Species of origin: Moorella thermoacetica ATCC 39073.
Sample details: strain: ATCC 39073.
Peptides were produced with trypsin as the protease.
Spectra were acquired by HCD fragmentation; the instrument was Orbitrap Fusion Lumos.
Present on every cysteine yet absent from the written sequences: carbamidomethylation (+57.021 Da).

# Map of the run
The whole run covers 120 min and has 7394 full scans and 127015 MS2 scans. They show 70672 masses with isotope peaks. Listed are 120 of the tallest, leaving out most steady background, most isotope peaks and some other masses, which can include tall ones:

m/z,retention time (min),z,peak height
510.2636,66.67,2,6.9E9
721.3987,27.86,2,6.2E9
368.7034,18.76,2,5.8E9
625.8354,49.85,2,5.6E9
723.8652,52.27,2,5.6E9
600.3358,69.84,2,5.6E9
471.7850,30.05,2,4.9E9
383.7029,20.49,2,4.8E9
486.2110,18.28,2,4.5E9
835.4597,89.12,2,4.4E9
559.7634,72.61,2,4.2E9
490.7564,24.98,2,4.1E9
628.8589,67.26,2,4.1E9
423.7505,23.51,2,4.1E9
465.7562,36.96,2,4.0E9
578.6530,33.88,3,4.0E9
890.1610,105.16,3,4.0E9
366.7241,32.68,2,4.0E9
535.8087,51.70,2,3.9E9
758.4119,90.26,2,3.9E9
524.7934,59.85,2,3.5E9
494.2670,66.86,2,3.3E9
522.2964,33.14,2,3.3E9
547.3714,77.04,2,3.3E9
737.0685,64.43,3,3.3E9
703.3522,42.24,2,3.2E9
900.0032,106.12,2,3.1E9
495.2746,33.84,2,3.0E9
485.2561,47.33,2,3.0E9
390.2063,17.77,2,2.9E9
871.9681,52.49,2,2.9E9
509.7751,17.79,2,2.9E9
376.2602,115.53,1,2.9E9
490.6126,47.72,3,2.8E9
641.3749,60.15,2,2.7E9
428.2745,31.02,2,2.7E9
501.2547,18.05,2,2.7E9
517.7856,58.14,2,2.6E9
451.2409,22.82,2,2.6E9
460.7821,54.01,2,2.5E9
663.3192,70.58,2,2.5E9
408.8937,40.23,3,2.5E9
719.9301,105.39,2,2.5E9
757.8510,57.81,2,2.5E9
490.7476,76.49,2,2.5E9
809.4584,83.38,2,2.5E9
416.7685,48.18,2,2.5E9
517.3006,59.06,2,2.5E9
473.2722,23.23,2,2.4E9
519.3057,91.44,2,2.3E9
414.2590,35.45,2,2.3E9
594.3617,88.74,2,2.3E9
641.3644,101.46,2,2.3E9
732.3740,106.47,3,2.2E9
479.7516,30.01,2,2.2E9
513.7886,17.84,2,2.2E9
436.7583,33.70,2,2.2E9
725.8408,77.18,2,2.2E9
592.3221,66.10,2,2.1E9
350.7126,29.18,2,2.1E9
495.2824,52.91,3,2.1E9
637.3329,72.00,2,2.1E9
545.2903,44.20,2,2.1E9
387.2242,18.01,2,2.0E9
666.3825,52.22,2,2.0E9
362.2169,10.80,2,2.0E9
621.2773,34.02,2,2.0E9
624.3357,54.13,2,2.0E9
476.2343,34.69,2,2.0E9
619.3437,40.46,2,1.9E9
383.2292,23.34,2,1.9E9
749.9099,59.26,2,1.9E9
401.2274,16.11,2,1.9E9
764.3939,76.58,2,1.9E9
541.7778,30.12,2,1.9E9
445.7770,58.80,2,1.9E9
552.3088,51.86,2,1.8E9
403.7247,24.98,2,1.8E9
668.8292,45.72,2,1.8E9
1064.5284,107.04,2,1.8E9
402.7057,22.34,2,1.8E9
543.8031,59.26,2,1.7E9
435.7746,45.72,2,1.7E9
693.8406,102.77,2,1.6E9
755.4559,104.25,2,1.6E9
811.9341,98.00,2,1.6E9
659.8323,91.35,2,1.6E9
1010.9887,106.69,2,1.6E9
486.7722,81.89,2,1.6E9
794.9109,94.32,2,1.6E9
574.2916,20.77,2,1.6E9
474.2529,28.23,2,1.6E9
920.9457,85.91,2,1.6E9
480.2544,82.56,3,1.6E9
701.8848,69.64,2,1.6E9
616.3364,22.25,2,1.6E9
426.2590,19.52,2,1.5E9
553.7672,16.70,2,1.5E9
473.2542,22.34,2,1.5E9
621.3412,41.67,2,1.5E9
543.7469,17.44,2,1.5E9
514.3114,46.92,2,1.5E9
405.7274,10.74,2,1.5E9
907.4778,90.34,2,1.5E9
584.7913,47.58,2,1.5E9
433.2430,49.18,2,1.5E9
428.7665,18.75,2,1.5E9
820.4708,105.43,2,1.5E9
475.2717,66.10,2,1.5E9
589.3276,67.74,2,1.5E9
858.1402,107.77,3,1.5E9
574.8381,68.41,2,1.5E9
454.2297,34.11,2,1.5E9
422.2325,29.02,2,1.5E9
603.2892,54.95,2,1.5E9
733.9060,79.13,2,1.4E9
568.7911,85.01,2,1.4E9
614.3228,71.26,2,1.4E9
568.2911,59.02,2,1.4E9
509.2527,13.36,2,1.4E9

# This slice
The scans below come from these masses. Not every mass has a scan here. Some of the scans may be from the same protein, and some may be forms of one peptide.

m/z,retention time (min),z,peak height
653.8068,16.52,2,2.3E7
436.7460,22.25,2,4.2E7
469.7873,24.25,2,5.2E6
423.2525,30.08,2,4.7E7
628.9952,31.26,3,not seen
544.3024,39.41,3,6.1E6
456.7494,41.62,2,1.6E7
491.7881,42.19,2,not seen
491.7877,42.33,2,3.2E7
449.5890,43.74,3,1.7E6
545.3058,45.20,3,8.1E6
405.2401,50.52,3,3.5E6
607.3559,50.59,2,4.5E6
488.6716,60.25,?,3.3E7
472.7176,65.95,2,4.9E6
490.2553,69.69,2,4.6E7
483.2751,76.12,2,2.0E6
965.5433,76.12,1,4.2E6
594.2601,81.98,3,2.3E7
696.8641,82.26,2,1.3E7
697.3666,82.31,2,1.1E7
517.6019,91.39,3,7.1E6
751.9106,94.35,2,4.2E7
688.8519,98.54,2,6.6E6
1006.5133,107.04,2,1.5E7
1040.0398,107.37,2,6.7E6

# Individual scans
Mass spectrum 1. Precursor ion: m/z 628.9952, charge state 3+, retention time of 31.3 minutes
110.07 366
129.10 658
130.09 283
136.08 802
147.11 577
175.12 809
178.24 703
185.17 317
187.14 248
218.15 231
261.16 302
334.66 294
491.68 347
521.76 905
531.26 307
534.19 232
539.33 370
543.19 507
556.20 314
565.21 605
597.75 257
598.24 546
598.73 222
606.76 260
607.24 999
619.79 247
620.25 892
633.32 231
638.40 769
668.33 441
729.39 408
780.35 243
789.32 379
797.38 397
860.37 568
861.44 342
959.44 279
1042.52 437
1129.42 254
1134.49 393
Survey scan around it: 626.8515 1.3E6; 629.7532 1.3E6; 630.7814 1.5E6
Ranking: {"TRPALVLSSYEHNQNR": 0.90}
Fragment ions: 175.12 = y1; 531.26 = y4; 334.66 = y5++; 1134.49 = y9; 539.33 = b5; 638.40 = b6; 110.07 = immonium H; 136.08 = immonium Y

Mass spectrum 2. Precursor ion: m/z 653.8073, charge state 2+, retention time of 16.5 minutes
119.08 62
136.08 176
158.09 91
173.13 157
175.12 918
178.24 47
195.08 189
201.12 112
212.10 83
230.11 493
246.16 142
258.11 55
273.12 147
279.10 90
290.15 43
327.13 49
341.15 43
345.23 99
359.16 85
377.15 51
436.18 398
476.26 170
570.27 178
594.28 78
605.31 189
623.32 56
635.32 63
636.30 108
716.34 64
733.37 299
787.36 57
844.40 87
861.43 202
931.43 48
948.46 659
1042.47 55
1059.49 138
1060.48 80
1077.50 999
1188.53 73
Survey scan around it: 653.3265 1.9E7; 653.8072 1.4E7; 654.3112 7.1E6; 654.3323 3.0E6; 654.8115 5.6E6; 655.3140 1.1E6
Ranking: {"TQESQQEMVAR": 0.99}
Fragment ions: 175.12 = y1; 246.16 = y2; 345.23 = y3; 476.26 = y4; 605.31 = y5; 733.37 = y6; 861.43 = y7; 948.46 = y8; 1077.50 = y9; 230.11 = b2; 359.16 = b3; 158.09 = y1-NH3; 716.34 = y6-NH3; 844.40 = y7-NH3; 931.43 = y8-NH3; 1059.49 = y9-H2O; 1060.48 = y9-NH3; 1188.53 = y10-NH3; 594.28 = y10-H2O++; 212.10 = b2-H2O; 341.15 = b3-H2O; 258.11 = internal QE

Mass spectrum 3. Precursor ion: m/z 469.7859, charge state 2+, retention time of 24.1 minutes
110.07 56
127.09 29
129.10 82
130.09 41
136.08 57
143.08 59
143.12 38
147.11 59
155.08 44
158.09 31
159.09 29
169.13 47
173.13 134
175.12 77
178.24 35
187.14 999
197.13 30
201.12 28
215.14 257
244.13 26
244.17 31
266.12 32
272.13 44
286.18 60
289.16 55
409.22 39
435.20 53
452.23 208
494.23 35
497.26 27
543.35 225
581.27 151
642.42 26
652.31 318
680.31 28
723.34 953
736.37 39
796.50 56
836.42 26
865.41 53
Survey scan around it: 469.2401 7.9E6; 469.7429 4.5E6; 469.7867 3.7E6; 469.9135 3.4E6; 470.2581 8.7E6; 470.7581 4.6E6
Ranking: {"AAGPVPVTVK": 0.90}
Fragment ions: 147.11 = y1; 543.35 = y5; 642.42 = y6; 796.50 = y8; 143.08 = b2; 129.10 = y1-H2O; 130.09 = y1-NH3
Probable co-eluting peptide: TLAAEYGGR, charge 2, m/z 469.24; its peaks: 175.12 = y1; 215.14 = b2; 286.18 = b3; 289.16 = y3; 452.23 = y4; 581.27 = y5; 652.31 = y6; 723.34 = y7; 836.42 = y8

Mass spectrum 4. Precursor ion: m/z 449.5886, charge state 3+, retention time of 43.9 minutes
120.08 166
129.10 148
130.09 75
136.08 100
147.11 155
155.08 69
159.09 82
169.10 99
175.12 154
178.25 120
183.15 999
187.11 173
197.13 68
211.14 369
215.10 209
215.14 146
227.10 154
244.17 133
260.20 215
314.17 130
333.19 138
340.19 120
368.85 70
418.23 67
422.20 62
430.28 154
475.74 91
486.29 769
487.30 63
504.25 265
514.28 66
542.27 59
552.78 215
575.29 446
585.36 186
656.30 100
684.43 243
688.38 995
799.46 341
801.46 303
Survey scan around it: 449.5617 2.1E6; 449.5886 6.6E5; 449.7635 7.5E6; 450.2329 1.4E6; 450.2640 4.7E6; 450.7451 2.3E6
Ranking: {"IGHIDPGPLAEVK at M+1": 0.55}
Fragment ions: 147.11 = y1; 129.10 = y1-H2O; 130.09 = y1-NH3

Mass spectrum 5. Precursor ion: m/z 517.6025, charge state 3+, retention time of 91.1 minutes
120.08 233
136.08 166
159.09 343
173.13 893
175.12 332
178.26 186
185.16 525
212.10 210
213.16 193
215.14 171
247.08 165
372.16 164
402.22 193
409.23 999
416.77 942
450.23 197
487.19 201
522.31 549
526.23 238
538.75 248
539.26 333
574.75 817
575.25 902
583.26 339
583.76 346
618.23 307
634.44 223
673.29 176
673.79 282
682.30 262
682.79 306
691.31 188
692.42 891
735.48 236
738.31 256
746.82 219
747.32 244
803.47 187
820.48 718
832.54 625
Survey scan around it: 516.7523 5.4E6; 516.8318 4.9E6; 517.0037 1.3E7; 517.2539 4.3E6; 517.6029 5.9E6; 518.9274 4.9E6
Ranking: {"MDWNAIQGILPHR": 0.99}
Fragment ions: 175.12 = y1; 409.23 = y3; 522.31 = y4; 692.42 = y6; 820.48 = y7; 247.08 = b2; 618.23 = b5; 372.16 = internal WNA; 487.19 = internal DWNA; 159.09 = immonium W

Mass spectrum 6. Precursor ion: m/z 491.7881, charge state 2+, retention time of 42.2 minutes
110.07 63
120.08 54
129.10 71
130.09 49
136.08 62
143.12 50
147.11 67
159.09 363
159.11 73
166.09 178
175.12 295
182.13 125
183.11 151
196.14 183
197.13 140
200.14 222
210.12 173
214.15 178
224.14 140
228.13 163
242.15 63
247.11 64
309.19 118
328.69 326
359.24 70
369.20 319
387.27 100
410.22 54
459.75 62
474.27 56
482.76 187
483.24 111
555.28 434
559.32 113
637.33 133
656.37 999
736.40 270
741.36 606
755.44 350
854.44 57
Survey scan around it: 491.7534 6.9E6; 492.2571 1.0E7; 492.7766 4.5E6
Ranking: {"QVVPGDVLR": 0.99}
Fragment ions: 175.12 = y1; 387.27 = y3; 559.32 = y5; 656.37 = y6; 328.69 = y6++; 755.44 = y7; 228.13 = b2; 210.12 = b2-H2O; 309.19 = b3-H2O; 200.14 = a2

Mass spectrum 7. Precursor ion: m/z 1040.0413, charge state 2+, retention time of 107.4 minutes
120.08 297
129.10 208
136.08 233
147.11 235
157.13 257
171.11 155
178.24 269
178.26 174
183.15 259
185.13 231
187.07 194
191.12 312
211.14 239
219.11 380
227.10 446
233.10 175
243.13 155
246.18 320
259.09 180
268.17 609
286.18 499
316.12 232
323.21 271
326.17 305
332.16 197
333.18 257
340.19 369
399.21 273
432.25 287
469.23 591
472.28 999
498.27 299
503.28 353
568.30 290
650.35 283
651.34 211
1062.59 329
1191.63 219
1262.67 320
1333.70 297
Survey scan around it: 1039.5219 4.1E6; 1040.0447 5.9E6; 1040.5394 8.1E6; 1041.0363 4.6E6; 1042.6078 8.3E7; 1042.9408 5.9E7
Ranking: {"AFVGEELAAEGELLFAVGEK": 0.99}
Fragment ions: 147.11 = y1; 333.18 = y3; 432.25 = y4; 503.28 = y5; 650.35 = y6; 1062.59 = y10; 1191.63 = y11; 1262.67 = y12; 1333.70 = y13; 219.11 = b2; 129.10 = y1-H2O; 191.12 = a2; 316.12 = internal GEE; 120.08 = immonium F

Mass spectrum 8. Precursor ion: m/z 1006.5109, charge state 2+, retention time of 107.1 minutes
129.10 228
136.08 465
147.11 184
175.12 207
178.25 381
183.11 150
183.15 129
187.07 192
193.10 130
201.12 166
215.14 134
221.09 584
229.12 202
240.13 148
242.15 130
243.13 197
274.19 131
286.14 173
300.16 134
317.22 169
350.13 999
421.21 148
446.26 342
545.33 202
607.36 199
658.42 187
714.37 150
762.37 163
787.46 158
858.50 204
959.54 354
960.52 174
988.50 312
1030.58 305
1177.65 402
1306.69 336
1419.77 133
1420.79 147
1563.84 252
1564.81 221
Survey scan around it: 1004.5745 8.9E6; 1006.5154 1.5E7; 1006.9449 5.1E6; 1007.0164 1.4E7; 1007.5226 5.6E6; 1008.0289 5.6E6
Ranking: {"YGEVGSLEFATAELVEAVK": 0.90}
Fragment ions: 147.11 = y1; 317.22 = y3; 446.26 = y4; 545.33 = y5; 658.42 = y6; 787.46 = y7; 858.50 = y8; 959.54 = y9; 1030.58 = y10; 1177.65 = y11; 1306.69 = y12; 1419.77 = y13; 1563.84 = y15; 221.09 = b2; 350.13 = b3; 129.10 = y1-H2O; 193.10 = a2; 183.11 = internal SL-H2O; 187.07 = internal GE; 201.12 = internal SL; 215.14 = internal LE-CO; 229.12 = internal EV; 243.13 = internal LE; 286.14 = internal GEV; 300.16 = internal VEA; 136.08 = immonium Y

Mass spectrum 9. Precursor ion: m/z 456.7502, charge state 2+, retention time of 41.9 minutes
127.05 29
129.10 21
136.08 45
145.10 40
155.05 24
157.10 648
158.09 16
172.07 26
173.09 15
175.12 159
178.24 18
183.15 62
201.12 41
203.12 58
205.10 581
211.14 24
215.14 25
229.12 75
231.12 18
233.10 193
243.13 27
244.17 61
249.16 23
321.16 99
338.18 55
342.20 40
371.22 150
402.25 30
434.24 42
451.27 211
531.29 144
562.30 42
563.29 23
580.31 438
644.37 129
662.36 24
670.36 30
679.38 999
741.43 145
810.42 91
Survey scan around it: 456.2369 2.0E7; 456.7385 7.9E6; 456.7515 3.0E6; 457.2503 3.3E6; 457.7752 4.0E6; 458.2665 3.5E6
Ranking: {"GNPLENLR": 0.99}
Fragment ions: 175.12 = y1; 402.25 = y3; 531.29 = y4; 644.37 = y5; 741.43 = y6; 371.22 = y6++; 172.07 = b2; 158.09 = y1-NH3; 155.05 = b2-NH3
Probable co-eluting peptide: TMVELYR, charge 2, m/z 456.24; its peaks: 233.10 = b2; 338.18 = y2; 451.27 = y3; 580.31 = y4; 679.38 = y5; 810.42 = y6

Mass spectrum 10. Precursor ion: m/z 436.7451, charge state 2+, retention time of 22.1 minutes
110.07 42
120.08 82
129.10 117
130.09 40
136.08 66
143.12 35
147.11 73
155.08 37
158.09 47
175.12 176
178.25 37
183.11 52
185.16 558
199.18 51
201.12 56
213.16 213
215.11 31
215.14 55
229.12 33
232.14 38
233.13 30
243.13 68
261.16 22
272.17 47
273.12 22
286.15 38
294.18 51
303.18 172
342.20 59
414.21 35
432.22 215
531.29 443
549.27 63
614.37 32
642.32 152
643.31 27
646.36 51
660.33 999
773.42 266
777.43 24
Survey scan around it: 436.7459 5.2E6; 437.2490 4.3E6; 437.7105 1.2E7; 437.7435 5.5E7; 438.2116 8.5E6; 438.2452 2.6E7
Ranking: {"VLEVEAGR": 0.99}
Fragment ions: 175.12 = y1; 232.14 = y2; 303.18 = y3; 432.22 = y4; 531.29 = y5; 660.33 = y6; 773.42 = y7; 213.16 = b2; 342.20 = b3; 158.09 = y1-NH3; 215.11 = y2-NH3; 286.15 = y3-NH3; 414.21 = y4-H2O; 642.32 = y6-H2O; 643.31 = y6-NH3; 185.16 = a2; 201.12 = internal EV-CO; 215.14 = internal LE-CO; 229.12 = internal EV; 243.13 = internal LE

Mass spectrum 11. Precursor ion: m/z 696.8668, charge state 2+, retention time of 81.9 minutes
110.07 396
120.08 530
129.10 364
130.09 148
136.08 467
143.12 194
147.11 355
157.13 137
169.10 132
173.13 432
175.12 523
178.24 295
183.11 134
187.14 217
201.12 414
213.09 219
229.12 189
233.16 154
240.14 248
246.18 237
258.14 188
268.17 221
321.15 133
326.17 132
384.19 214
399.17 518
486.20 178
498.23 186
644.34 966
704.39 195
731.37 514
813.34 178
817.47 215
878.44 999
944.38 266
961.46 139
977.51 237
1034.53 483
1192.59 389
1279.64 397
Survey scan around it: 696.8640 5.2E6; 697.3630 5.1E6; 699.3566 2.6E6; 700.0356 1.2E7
Ranking: {"ISGTGVFSPWDVK": 0.90}
Fragment ions: 147.11 = y1; 246.18 = y2; 644.34 = y5; 731.37 = y6; 878.44 = y7; 977.51 = y8; 1034.53 = y9; 1192.59 = y11; 1279.64 = y12; 201.12 = b2; 258.14 = b3; 129.10 = y1-H2O; 130.09 = y1-NH3; 183.11 = b2-H2O; 240.14 = b3-H2O; 173.13 = a2; 399.17 = internal PWD; 486.20 = internal SPWD; 498.23 = internal PWDV; 120.08 = immonium F

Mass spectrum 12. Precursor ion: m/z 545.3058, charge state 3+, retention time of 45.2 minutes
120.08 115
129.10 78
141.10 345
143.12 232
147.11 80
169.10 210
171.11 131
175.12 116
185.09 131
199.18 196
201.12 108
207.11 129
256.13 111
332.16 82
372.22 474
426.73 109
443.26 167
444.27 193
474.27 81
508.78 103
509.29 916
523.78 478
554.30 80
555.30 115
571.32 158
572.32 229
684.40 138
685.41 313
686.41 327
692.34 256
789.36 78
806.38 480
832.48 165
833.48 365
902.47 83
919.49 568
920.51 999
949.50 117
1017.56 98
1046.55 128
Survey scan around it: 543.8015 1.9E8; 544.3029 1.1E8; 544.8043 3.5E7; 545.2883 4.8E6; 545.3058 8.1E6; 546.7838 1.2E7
Ranking: unidentified

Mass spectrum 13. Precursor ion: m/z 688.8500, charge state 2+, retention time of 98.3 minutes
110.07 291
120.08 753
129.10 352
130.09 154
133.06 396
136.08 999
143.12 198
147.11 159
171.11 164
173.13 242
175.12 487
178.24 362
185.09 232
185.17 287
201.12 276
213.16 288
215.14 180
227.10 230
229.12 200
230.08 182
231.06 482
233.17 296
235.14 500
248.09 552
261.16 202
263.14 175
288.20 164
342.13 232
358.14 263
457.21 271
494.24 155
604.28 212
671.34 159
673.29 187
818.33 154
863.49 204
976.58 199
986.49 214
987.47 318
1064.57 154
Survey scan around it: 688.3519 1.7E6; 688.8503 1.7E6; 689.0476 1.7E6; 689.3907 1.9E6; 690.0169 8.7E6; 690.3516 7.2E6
Ranking: {"VLAQPEMVFIDN at M+1": 0.65}
Fragment ions: 133.06 = y1; 248.09 = y2; 213.16 = b2; 230.08 = y2-H2O; 231.06 = y2-NH3; 185.17 = a2; 358.14 = internal PEM; 457.21 = internal PEMV; 604.28 = internal PEMVF; 120.08 = immonium F

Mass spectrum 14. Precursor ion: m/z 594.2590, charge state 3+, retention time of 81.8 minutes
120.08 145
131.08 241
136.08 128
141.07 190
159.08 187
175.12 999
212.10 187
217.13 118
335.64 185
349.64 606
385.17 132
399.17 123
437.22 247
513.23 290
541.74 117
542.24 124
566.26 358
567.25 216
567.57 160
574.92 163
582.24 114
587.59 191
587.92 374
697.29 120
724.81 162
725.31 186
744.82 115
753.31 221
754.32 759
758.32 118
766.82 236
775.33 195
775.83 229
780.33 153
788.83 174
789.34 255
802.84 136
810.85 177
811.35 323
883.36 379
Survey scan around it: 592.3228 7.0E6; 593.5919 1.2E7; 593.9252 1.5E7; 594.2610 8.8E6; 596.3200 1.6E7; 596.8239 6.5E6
Ranking: unidentified

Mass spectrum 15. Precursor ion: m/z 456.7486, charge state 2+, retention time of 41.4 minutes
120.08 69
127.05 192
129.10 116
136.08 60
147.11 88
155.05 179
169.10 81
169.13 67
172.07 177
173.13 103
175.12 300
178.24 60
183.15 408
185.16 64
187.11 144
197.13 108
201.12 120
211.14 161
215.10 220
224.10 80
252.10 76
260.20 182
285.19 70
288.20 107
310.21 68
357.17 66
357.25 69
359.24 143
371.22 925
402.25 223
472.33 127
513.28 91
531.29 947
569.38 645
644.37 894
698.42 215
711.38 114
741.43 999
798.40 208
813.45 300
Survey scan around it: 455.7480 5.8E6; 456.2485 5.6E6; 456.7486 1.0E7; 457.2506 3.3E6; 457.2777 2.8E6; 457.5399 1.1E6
The same precursor as scan 9. Shared peaks include scan 9's b2, y1, y3, y4, y5, y6 and y6++.
Ranking: {"GNPLENLR": 0.99}
Fragment ions: 175.12 = y1; 288.20 = y2; 402.25 = y3; 531.29 = y4; 644.37 = y5; 741.43 = y6; 371.22 = y6++; 172.07 = b2; 513.28 = y4-H2O; 155.05 = b2-NH3; 252.10 = b3-NH3; 183.15 = internal PL-CO; 211.14 = internal PL; 357.17 = internal LEN

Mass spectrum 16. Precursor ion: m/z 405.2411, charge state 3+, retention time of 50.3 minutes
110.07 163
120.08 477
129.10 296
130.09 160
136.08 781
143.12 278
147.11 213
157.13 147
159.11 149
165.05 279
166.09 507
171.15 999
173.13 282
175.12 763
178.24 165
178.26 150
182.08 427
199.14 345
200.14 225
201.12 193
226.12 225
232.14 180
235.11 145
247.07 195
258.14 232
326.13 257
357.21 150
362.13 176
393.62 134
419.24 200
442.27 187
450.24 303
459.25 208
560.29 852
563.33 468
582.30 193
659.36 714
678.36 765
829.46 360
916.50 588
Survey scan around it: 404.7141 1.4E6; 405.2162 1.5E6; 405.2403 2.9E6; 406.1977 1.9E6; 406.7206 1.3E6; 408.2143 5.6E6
Ranking: {"VVVSGLVTFHR": 0.99}
Fragment ions: 175.12 = y1; 459.25 = y3; 560.29 = y4; 659.36 = y5; 829.46 = y7; 916.50 = y8; 199.14 = b2; 442.27 = b5; 450.24 = y8-NH3++; 171.15 = a2; 173.13 = internal VT-CO; 201.12 = internal VT; 258.14 = internal SGL; 357.21 = internal VSGL; 110.07 = immonium H; 120.08 = immonium F

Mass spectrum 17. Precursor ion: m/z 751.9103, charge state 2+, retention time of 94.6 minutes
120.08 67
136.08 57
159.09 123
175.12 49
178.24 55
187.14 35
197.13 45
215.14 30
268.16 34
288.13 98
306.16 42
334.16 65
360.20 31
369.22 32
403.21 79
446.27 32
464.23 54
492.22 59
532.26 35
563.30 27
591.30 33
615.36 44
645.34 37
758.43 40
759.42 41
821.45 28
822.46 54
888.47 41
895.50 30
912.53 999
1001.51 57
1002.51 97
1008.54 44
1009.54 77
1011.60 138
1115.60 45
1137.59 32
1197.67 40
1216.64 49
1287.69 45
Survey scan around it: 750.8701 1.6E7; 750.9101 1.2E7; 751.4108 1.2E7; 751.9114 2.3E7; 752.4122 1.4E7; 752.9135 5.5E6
Ranking: {"GTFWVPTVAAIANR": 0.90}
Fragment ions: 175.12 = y1; 360.20 = y3; 615.36 = y6; 912.53 = y9; 1011.60 = y10; 1197.67 = y11; 492.22 = b4; 591.30 = b5; 888.47 = b8; 895.50 = y9-NH3; 288.13 = b3-H2O; 464.23 = a4; 563.30 = a5; 197.13 = internal VP; 334.16 = internal FW; 369.22 = internal PTVA; 120.08 = immonium F; 159.09 = immonium W
Probable co-eluting peptide: LTATLNELLEPMR, charge 2, m/z 750.91; its peaks: 215.14 = b2; 306.16 = y2; 403.21 = y3; 532.26 = y4; 645.34 = y5; 758.43 = y6; 1001.51 = y8

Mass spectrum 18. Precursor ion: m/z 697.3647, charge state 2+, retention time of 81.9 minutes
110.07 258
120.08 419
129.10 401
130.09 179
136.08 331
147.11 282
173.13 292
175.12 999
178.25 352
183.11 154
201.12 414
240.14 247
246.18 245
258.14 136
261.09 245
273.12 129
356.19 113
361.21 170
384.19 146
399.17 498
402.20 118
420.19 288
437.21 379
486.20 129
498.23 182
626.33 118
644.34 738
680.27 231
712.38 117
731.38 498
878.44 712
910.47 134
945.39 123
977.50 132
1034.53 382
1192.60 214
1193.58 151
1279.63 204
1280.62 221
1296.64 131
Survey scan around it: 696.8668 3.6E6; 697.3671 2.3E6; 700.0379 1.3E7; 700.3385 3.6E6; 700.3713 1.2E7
Ranking: {"ISGTGVFSPWDVK at M+1": 0.99}
Fragment ions: 147.11 = y1; 246.18 = y2; 361.21 = y3; 644.34 = y5; 731.38 = y6; 878.44 = y7; 977.50 = y8; 1034.53 = y9; 1192.60 = y11; 1279.63 = y12; 201.12 = b2; 258.14 = b3; 129.10 = y1-H2O; 130.09 = y1-NH3; 626.33 = y5-H2O; 183.11 = b2-H2O; 240.14 = b3-H2O; 173.13 = a2; 399.17 = internal PWD; 486.20 = internal SPWD; 120.08 = immonium F; 1280.62 = y12 13C

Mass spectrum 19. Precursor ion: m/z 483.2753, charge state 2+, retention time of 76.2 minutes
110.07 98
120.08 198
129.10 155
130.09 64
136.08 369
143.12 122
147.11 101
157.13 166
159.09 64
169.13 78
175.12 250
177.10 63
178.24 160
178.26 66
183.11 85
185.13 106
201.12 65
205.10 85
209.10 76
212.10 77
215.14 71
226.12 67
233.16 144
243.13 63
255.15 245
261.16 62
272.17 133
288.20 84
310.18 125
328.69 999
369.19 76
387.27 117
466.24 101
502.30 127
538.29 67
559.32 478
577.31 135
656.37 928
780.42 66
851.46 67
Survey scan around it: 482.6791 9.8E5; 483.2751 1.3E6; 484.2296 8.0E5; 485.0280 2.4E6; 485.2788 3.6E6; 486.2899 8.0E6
Relative to scan 6, the neutral mass is about 17.03 Da lighter. Recurring here: scan 6's y1, y3, y5, y6 and y6++.
Ranking: {"[Gln->pyro-Glu]-QVVPGDVLR": 0.99}
Fragment ions: 175.12 = y1; 288.20 = y2; 387.27 = y3; 502.30 = y4; 559.32 = y5; 656.37 = y6; 328.69 = y6++; 310.18 = b3; 183.11 = a2

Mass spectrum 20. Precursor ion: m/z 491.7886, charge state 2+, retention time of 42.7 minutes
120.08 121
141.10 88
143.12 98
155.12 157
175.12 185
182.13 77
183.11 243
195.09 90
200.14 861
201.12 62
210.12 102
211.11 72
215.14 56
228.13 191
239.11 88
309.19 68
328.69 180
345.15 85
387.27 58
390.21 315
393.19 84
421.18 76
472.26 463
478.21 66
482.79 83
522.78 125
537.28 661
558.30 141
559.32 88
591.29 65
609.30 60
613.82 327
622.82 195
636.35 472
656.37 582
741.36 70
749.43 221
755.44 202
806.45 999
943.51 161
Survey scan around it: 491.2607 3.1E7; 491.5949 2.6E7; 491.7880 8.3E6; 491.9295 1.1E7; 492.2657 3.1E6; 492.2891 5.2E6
Same precursor as scan 6. Recurring here: that scan's b2, y1, y3, y5, y6, y6++ and y7.
Ranking: {"QVVPGDVLR": 0.99}
Fragment ions: 175.12 = y1; 387.27 = y3; 559.32 = y5; 656.37 = y6; 328.69 = y6++; 755.44 = y7; 228.13 = b2; 210.12 = b2-H2O; 211.11 = b2-NH3; 309.19 = b3-H2O; 200.14 = a2; 482.79 = precursor-H2O++
Probable co-eluting peptide: NLEATHGLVFSQR, charge 3, m/z 491.26; its peaks: 390.21 = y3; 537.28 = y4; 636.35 = y5; 749.43 = y6; 806.45 = y7; 943.51 = y8

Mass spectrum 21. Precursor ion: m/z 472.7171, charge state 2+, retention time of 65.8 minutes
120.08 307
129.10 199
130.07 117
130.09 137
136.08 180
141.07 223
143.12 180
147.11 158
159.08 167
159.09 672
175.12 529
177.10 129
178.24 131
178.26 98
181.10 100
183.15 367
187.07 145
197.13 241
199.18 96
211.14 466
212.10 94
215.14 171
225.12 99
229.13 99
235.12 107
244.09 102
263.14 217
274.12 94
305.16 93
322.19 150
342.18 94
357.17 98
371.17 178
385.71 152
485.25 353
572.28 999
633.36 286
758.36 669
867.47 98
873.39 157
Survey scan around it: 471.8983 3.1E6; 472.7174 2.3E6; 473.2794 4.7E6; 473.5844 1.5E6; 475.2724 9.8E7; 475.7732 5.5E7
Ranking: {"ADWSYFR": 0.99}
Fragment ions: 175.12 = y1; 322.19 = y2; 485.25 = y3; 572.28 = y4; 758.36 = y5; 873.39 = y6; 187.07 = b2; 305.16 = y2-NH3; 371.17 = y5-NH3++; 159.08 = a2; 274.12 = internal WS; 120.08 = immonium F; 136.08 = immonium Y; 159.09 = immonium W

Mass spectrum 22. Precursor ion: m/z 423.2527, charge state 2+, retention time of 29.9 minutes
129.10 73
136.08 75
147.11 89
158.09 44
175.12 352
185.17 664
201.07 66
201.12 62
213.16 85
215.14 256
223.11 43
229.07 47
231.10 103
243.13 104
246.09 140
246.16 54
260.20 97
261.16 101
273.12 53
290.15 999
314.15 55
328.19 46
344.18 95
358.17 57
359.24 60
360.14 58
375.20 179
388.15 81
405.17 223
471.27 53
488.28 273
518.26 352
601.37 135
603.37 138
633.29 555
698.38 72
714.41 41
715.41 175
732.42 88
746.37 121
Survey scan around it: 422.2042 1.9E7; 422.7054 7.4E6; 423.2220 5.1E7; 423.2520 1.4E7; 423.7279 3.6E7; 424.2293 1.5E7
Ranking: {"LETEIIK": 0.90}
Fragment ions: 147.11 = y1; 260.20 = y2; 603.37 = y5; 732.42 = y6; 243.13 = b2; 344.18 = b3; 129.10 = y1-H2O; 714.41 = y6-H2O; 215.14 = a2

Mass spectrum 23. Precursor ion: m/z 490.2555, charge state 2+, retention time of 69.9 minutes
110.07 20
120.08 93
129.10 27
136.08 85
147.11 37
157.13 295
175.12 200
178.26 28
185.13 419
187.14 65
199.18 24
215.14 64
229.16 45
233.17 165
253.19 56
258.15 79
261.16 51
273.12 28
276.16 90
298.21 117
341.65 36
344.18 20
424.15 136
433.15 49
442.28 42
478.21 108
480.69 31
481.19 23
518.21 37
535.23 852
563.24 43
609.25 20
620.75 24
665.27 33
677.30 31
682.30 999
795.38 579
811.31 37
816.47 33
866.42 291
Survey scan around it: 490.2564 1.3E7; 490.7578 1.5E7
Ranking: {"LALFGGMDR": 0.99}
Fragment ions: 175.12 = y1; 478.21 = y4; 535.23 = y5; 682.30 = y6; 341.65 = y6++; 795.38 = y7; 866.42 = y8; 185.13 = b2; 298.21 = b3; 273.12 = y2-NH3; 518.21 = y5-NH3; 665.27 = y6-NH3; 157.13 = a2; 233.17 = internal LF-CO; 261.16 = internal LF; 120.08 = immonium F

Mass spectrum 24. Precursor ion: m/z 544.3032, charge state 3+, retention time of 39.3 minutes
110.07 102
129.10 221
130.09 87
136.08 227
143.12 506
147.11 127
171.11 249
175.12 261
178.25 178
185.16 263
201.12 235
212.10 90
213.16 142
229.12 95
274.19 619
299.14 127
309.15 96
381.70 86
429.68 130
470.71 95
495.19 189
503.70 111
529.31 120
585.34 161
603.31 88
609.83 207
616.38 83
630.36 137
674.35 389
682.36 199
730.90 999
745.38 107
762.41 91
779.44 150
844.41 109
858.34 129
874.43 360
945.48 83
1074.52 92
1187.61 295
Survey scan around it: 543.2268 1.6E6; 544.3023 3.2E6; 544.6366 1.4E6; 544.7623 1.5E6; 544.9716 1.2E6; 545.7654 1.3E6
Ranking: {"AVLEGRPEPPPVDVR": 0.99}
Fragment ions: 175.12 = y1; 274.19 = y2; 585.34 = y5; 779.44 = y7; 609.83 = y11++; 674.35 = y12++; 730.90 = y13++; 171.11 = b2; 762.41 = y7-NH3; 143.12 = a2; 185.16 = internal VL-CO; 213.16 = internal VL

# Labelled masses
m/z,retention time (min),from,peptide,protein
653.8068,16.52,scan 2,TQESQQEMVAR,Amidohydrolase (Q2RL96)
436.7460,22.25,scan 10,VLEVEAGR,fabZ
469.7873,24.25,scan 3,AAGPVPVTVK,tRNA-dihydrouridine synthase (Q2RM54)
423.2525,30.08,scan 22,LETEIIK,fabZ
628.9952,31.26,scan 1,TRPALVLSSYEHNQNR,"Transcriptional modulator of MazE/toxin, MazF (Q2RLK1)"
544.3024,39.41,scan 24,AVLEGRPEPPPVDVR,tRNA-dihydrouridine synthase (Q2RM54)
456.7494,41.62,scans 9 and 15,GNPLENLR,Amidohydrolase (Q2RL96)
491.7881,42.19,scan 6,QVVPGDVLR,fabZ
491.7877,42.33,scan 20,QVVPGDVLR,fabZ
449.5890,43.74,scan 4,IGHIDPGPLAEVK at M+1 (uncertain),"Transcriptional modulator of MazE/toxin, MazF (Q2RLK1), if the peptide is right"
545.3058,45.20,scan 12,no label,-
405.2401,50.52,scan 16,VVVSGLVTFHR,Amidohydrolase (Q2RL96)
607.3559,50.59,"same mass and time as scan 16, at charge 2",VVVSGLVTFHR,Amidohydrolase (Q2RL96)
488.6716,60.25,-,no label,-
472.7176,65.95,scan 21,ADWSYFR,tRNA-dihydrouridine synthase (Q2RM54)
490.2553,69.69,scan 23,LALFGGMDR,fabZ
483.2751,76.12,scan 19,[Gln->pyro-Glu]-QVVPGDVLR,fabZ
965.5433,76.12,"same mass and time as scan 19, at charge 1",[Gln->pyro-Glu]-QVVPGDVLR,fabZ
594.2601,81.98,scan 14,no label,-
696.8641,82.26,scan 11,ISGTGVFSPWDVK,"Transcriptional modulator of MazE/toxin, MazF (Q2RLK1)"
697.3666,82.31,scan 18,ISGTGVFSPWDVK at M+1,"Transcriptional modulator of MazE/toxin, MazF (Q2RLK1)"
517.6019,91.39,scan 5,MDWNAIQGILPHR,fabZ
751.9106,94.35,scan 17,GTFWVPTVAAIANR,Amidohydrolase (Q2RL96)
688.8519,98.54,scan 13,VLAQPEMVFIDN at M+1 (uncertain),"Amidohydrolase (Q2RL96), if the peptide is right"
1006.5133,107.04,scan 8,YGEVGSLEFATAELVEAVK,Amidohydrolase (Q2RL96)
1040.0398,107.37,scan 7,AFVGEELAAEGELLFAVGEK,fabZ

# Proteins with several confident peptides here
- Scans 1, 11 and 18: 2 peptides of Transcriptional modulator of MazE/toxin, MazF (Moth_0354, Q2RLK1). These scans cover residues 16-31 and 39-51 of its 103 residues. Scan 4 may belong here too.
- Scans 2, 8, 9, 15, 16 and 17: 5 peptides of Amidohydrolase (Moth_0462, Q2RL96). These scans cover residues 186-215, 263-276, 296-306 and 382-389 of its 401 residues. Scan 13 may belong here too.
- Scans 3, 21 and 24: 3 peptides of tRNA-dihydrouridine synthase (Moth_0147, Q2RM54). These scans cover residues 135-144, 186-192 and 244-258 of its 334 residues.
- Scans 5, 6, 7, 10, 19, 20, 22 and 23: 6 peptides of 3-hydroxyacyl-[acyl-carrier-protein] dehydratase FabZ (fabZ, Q2RLY7). These scans cover residues 1-13, 22-29, 81-89, 95-110 and 122-141 of its 143 residues.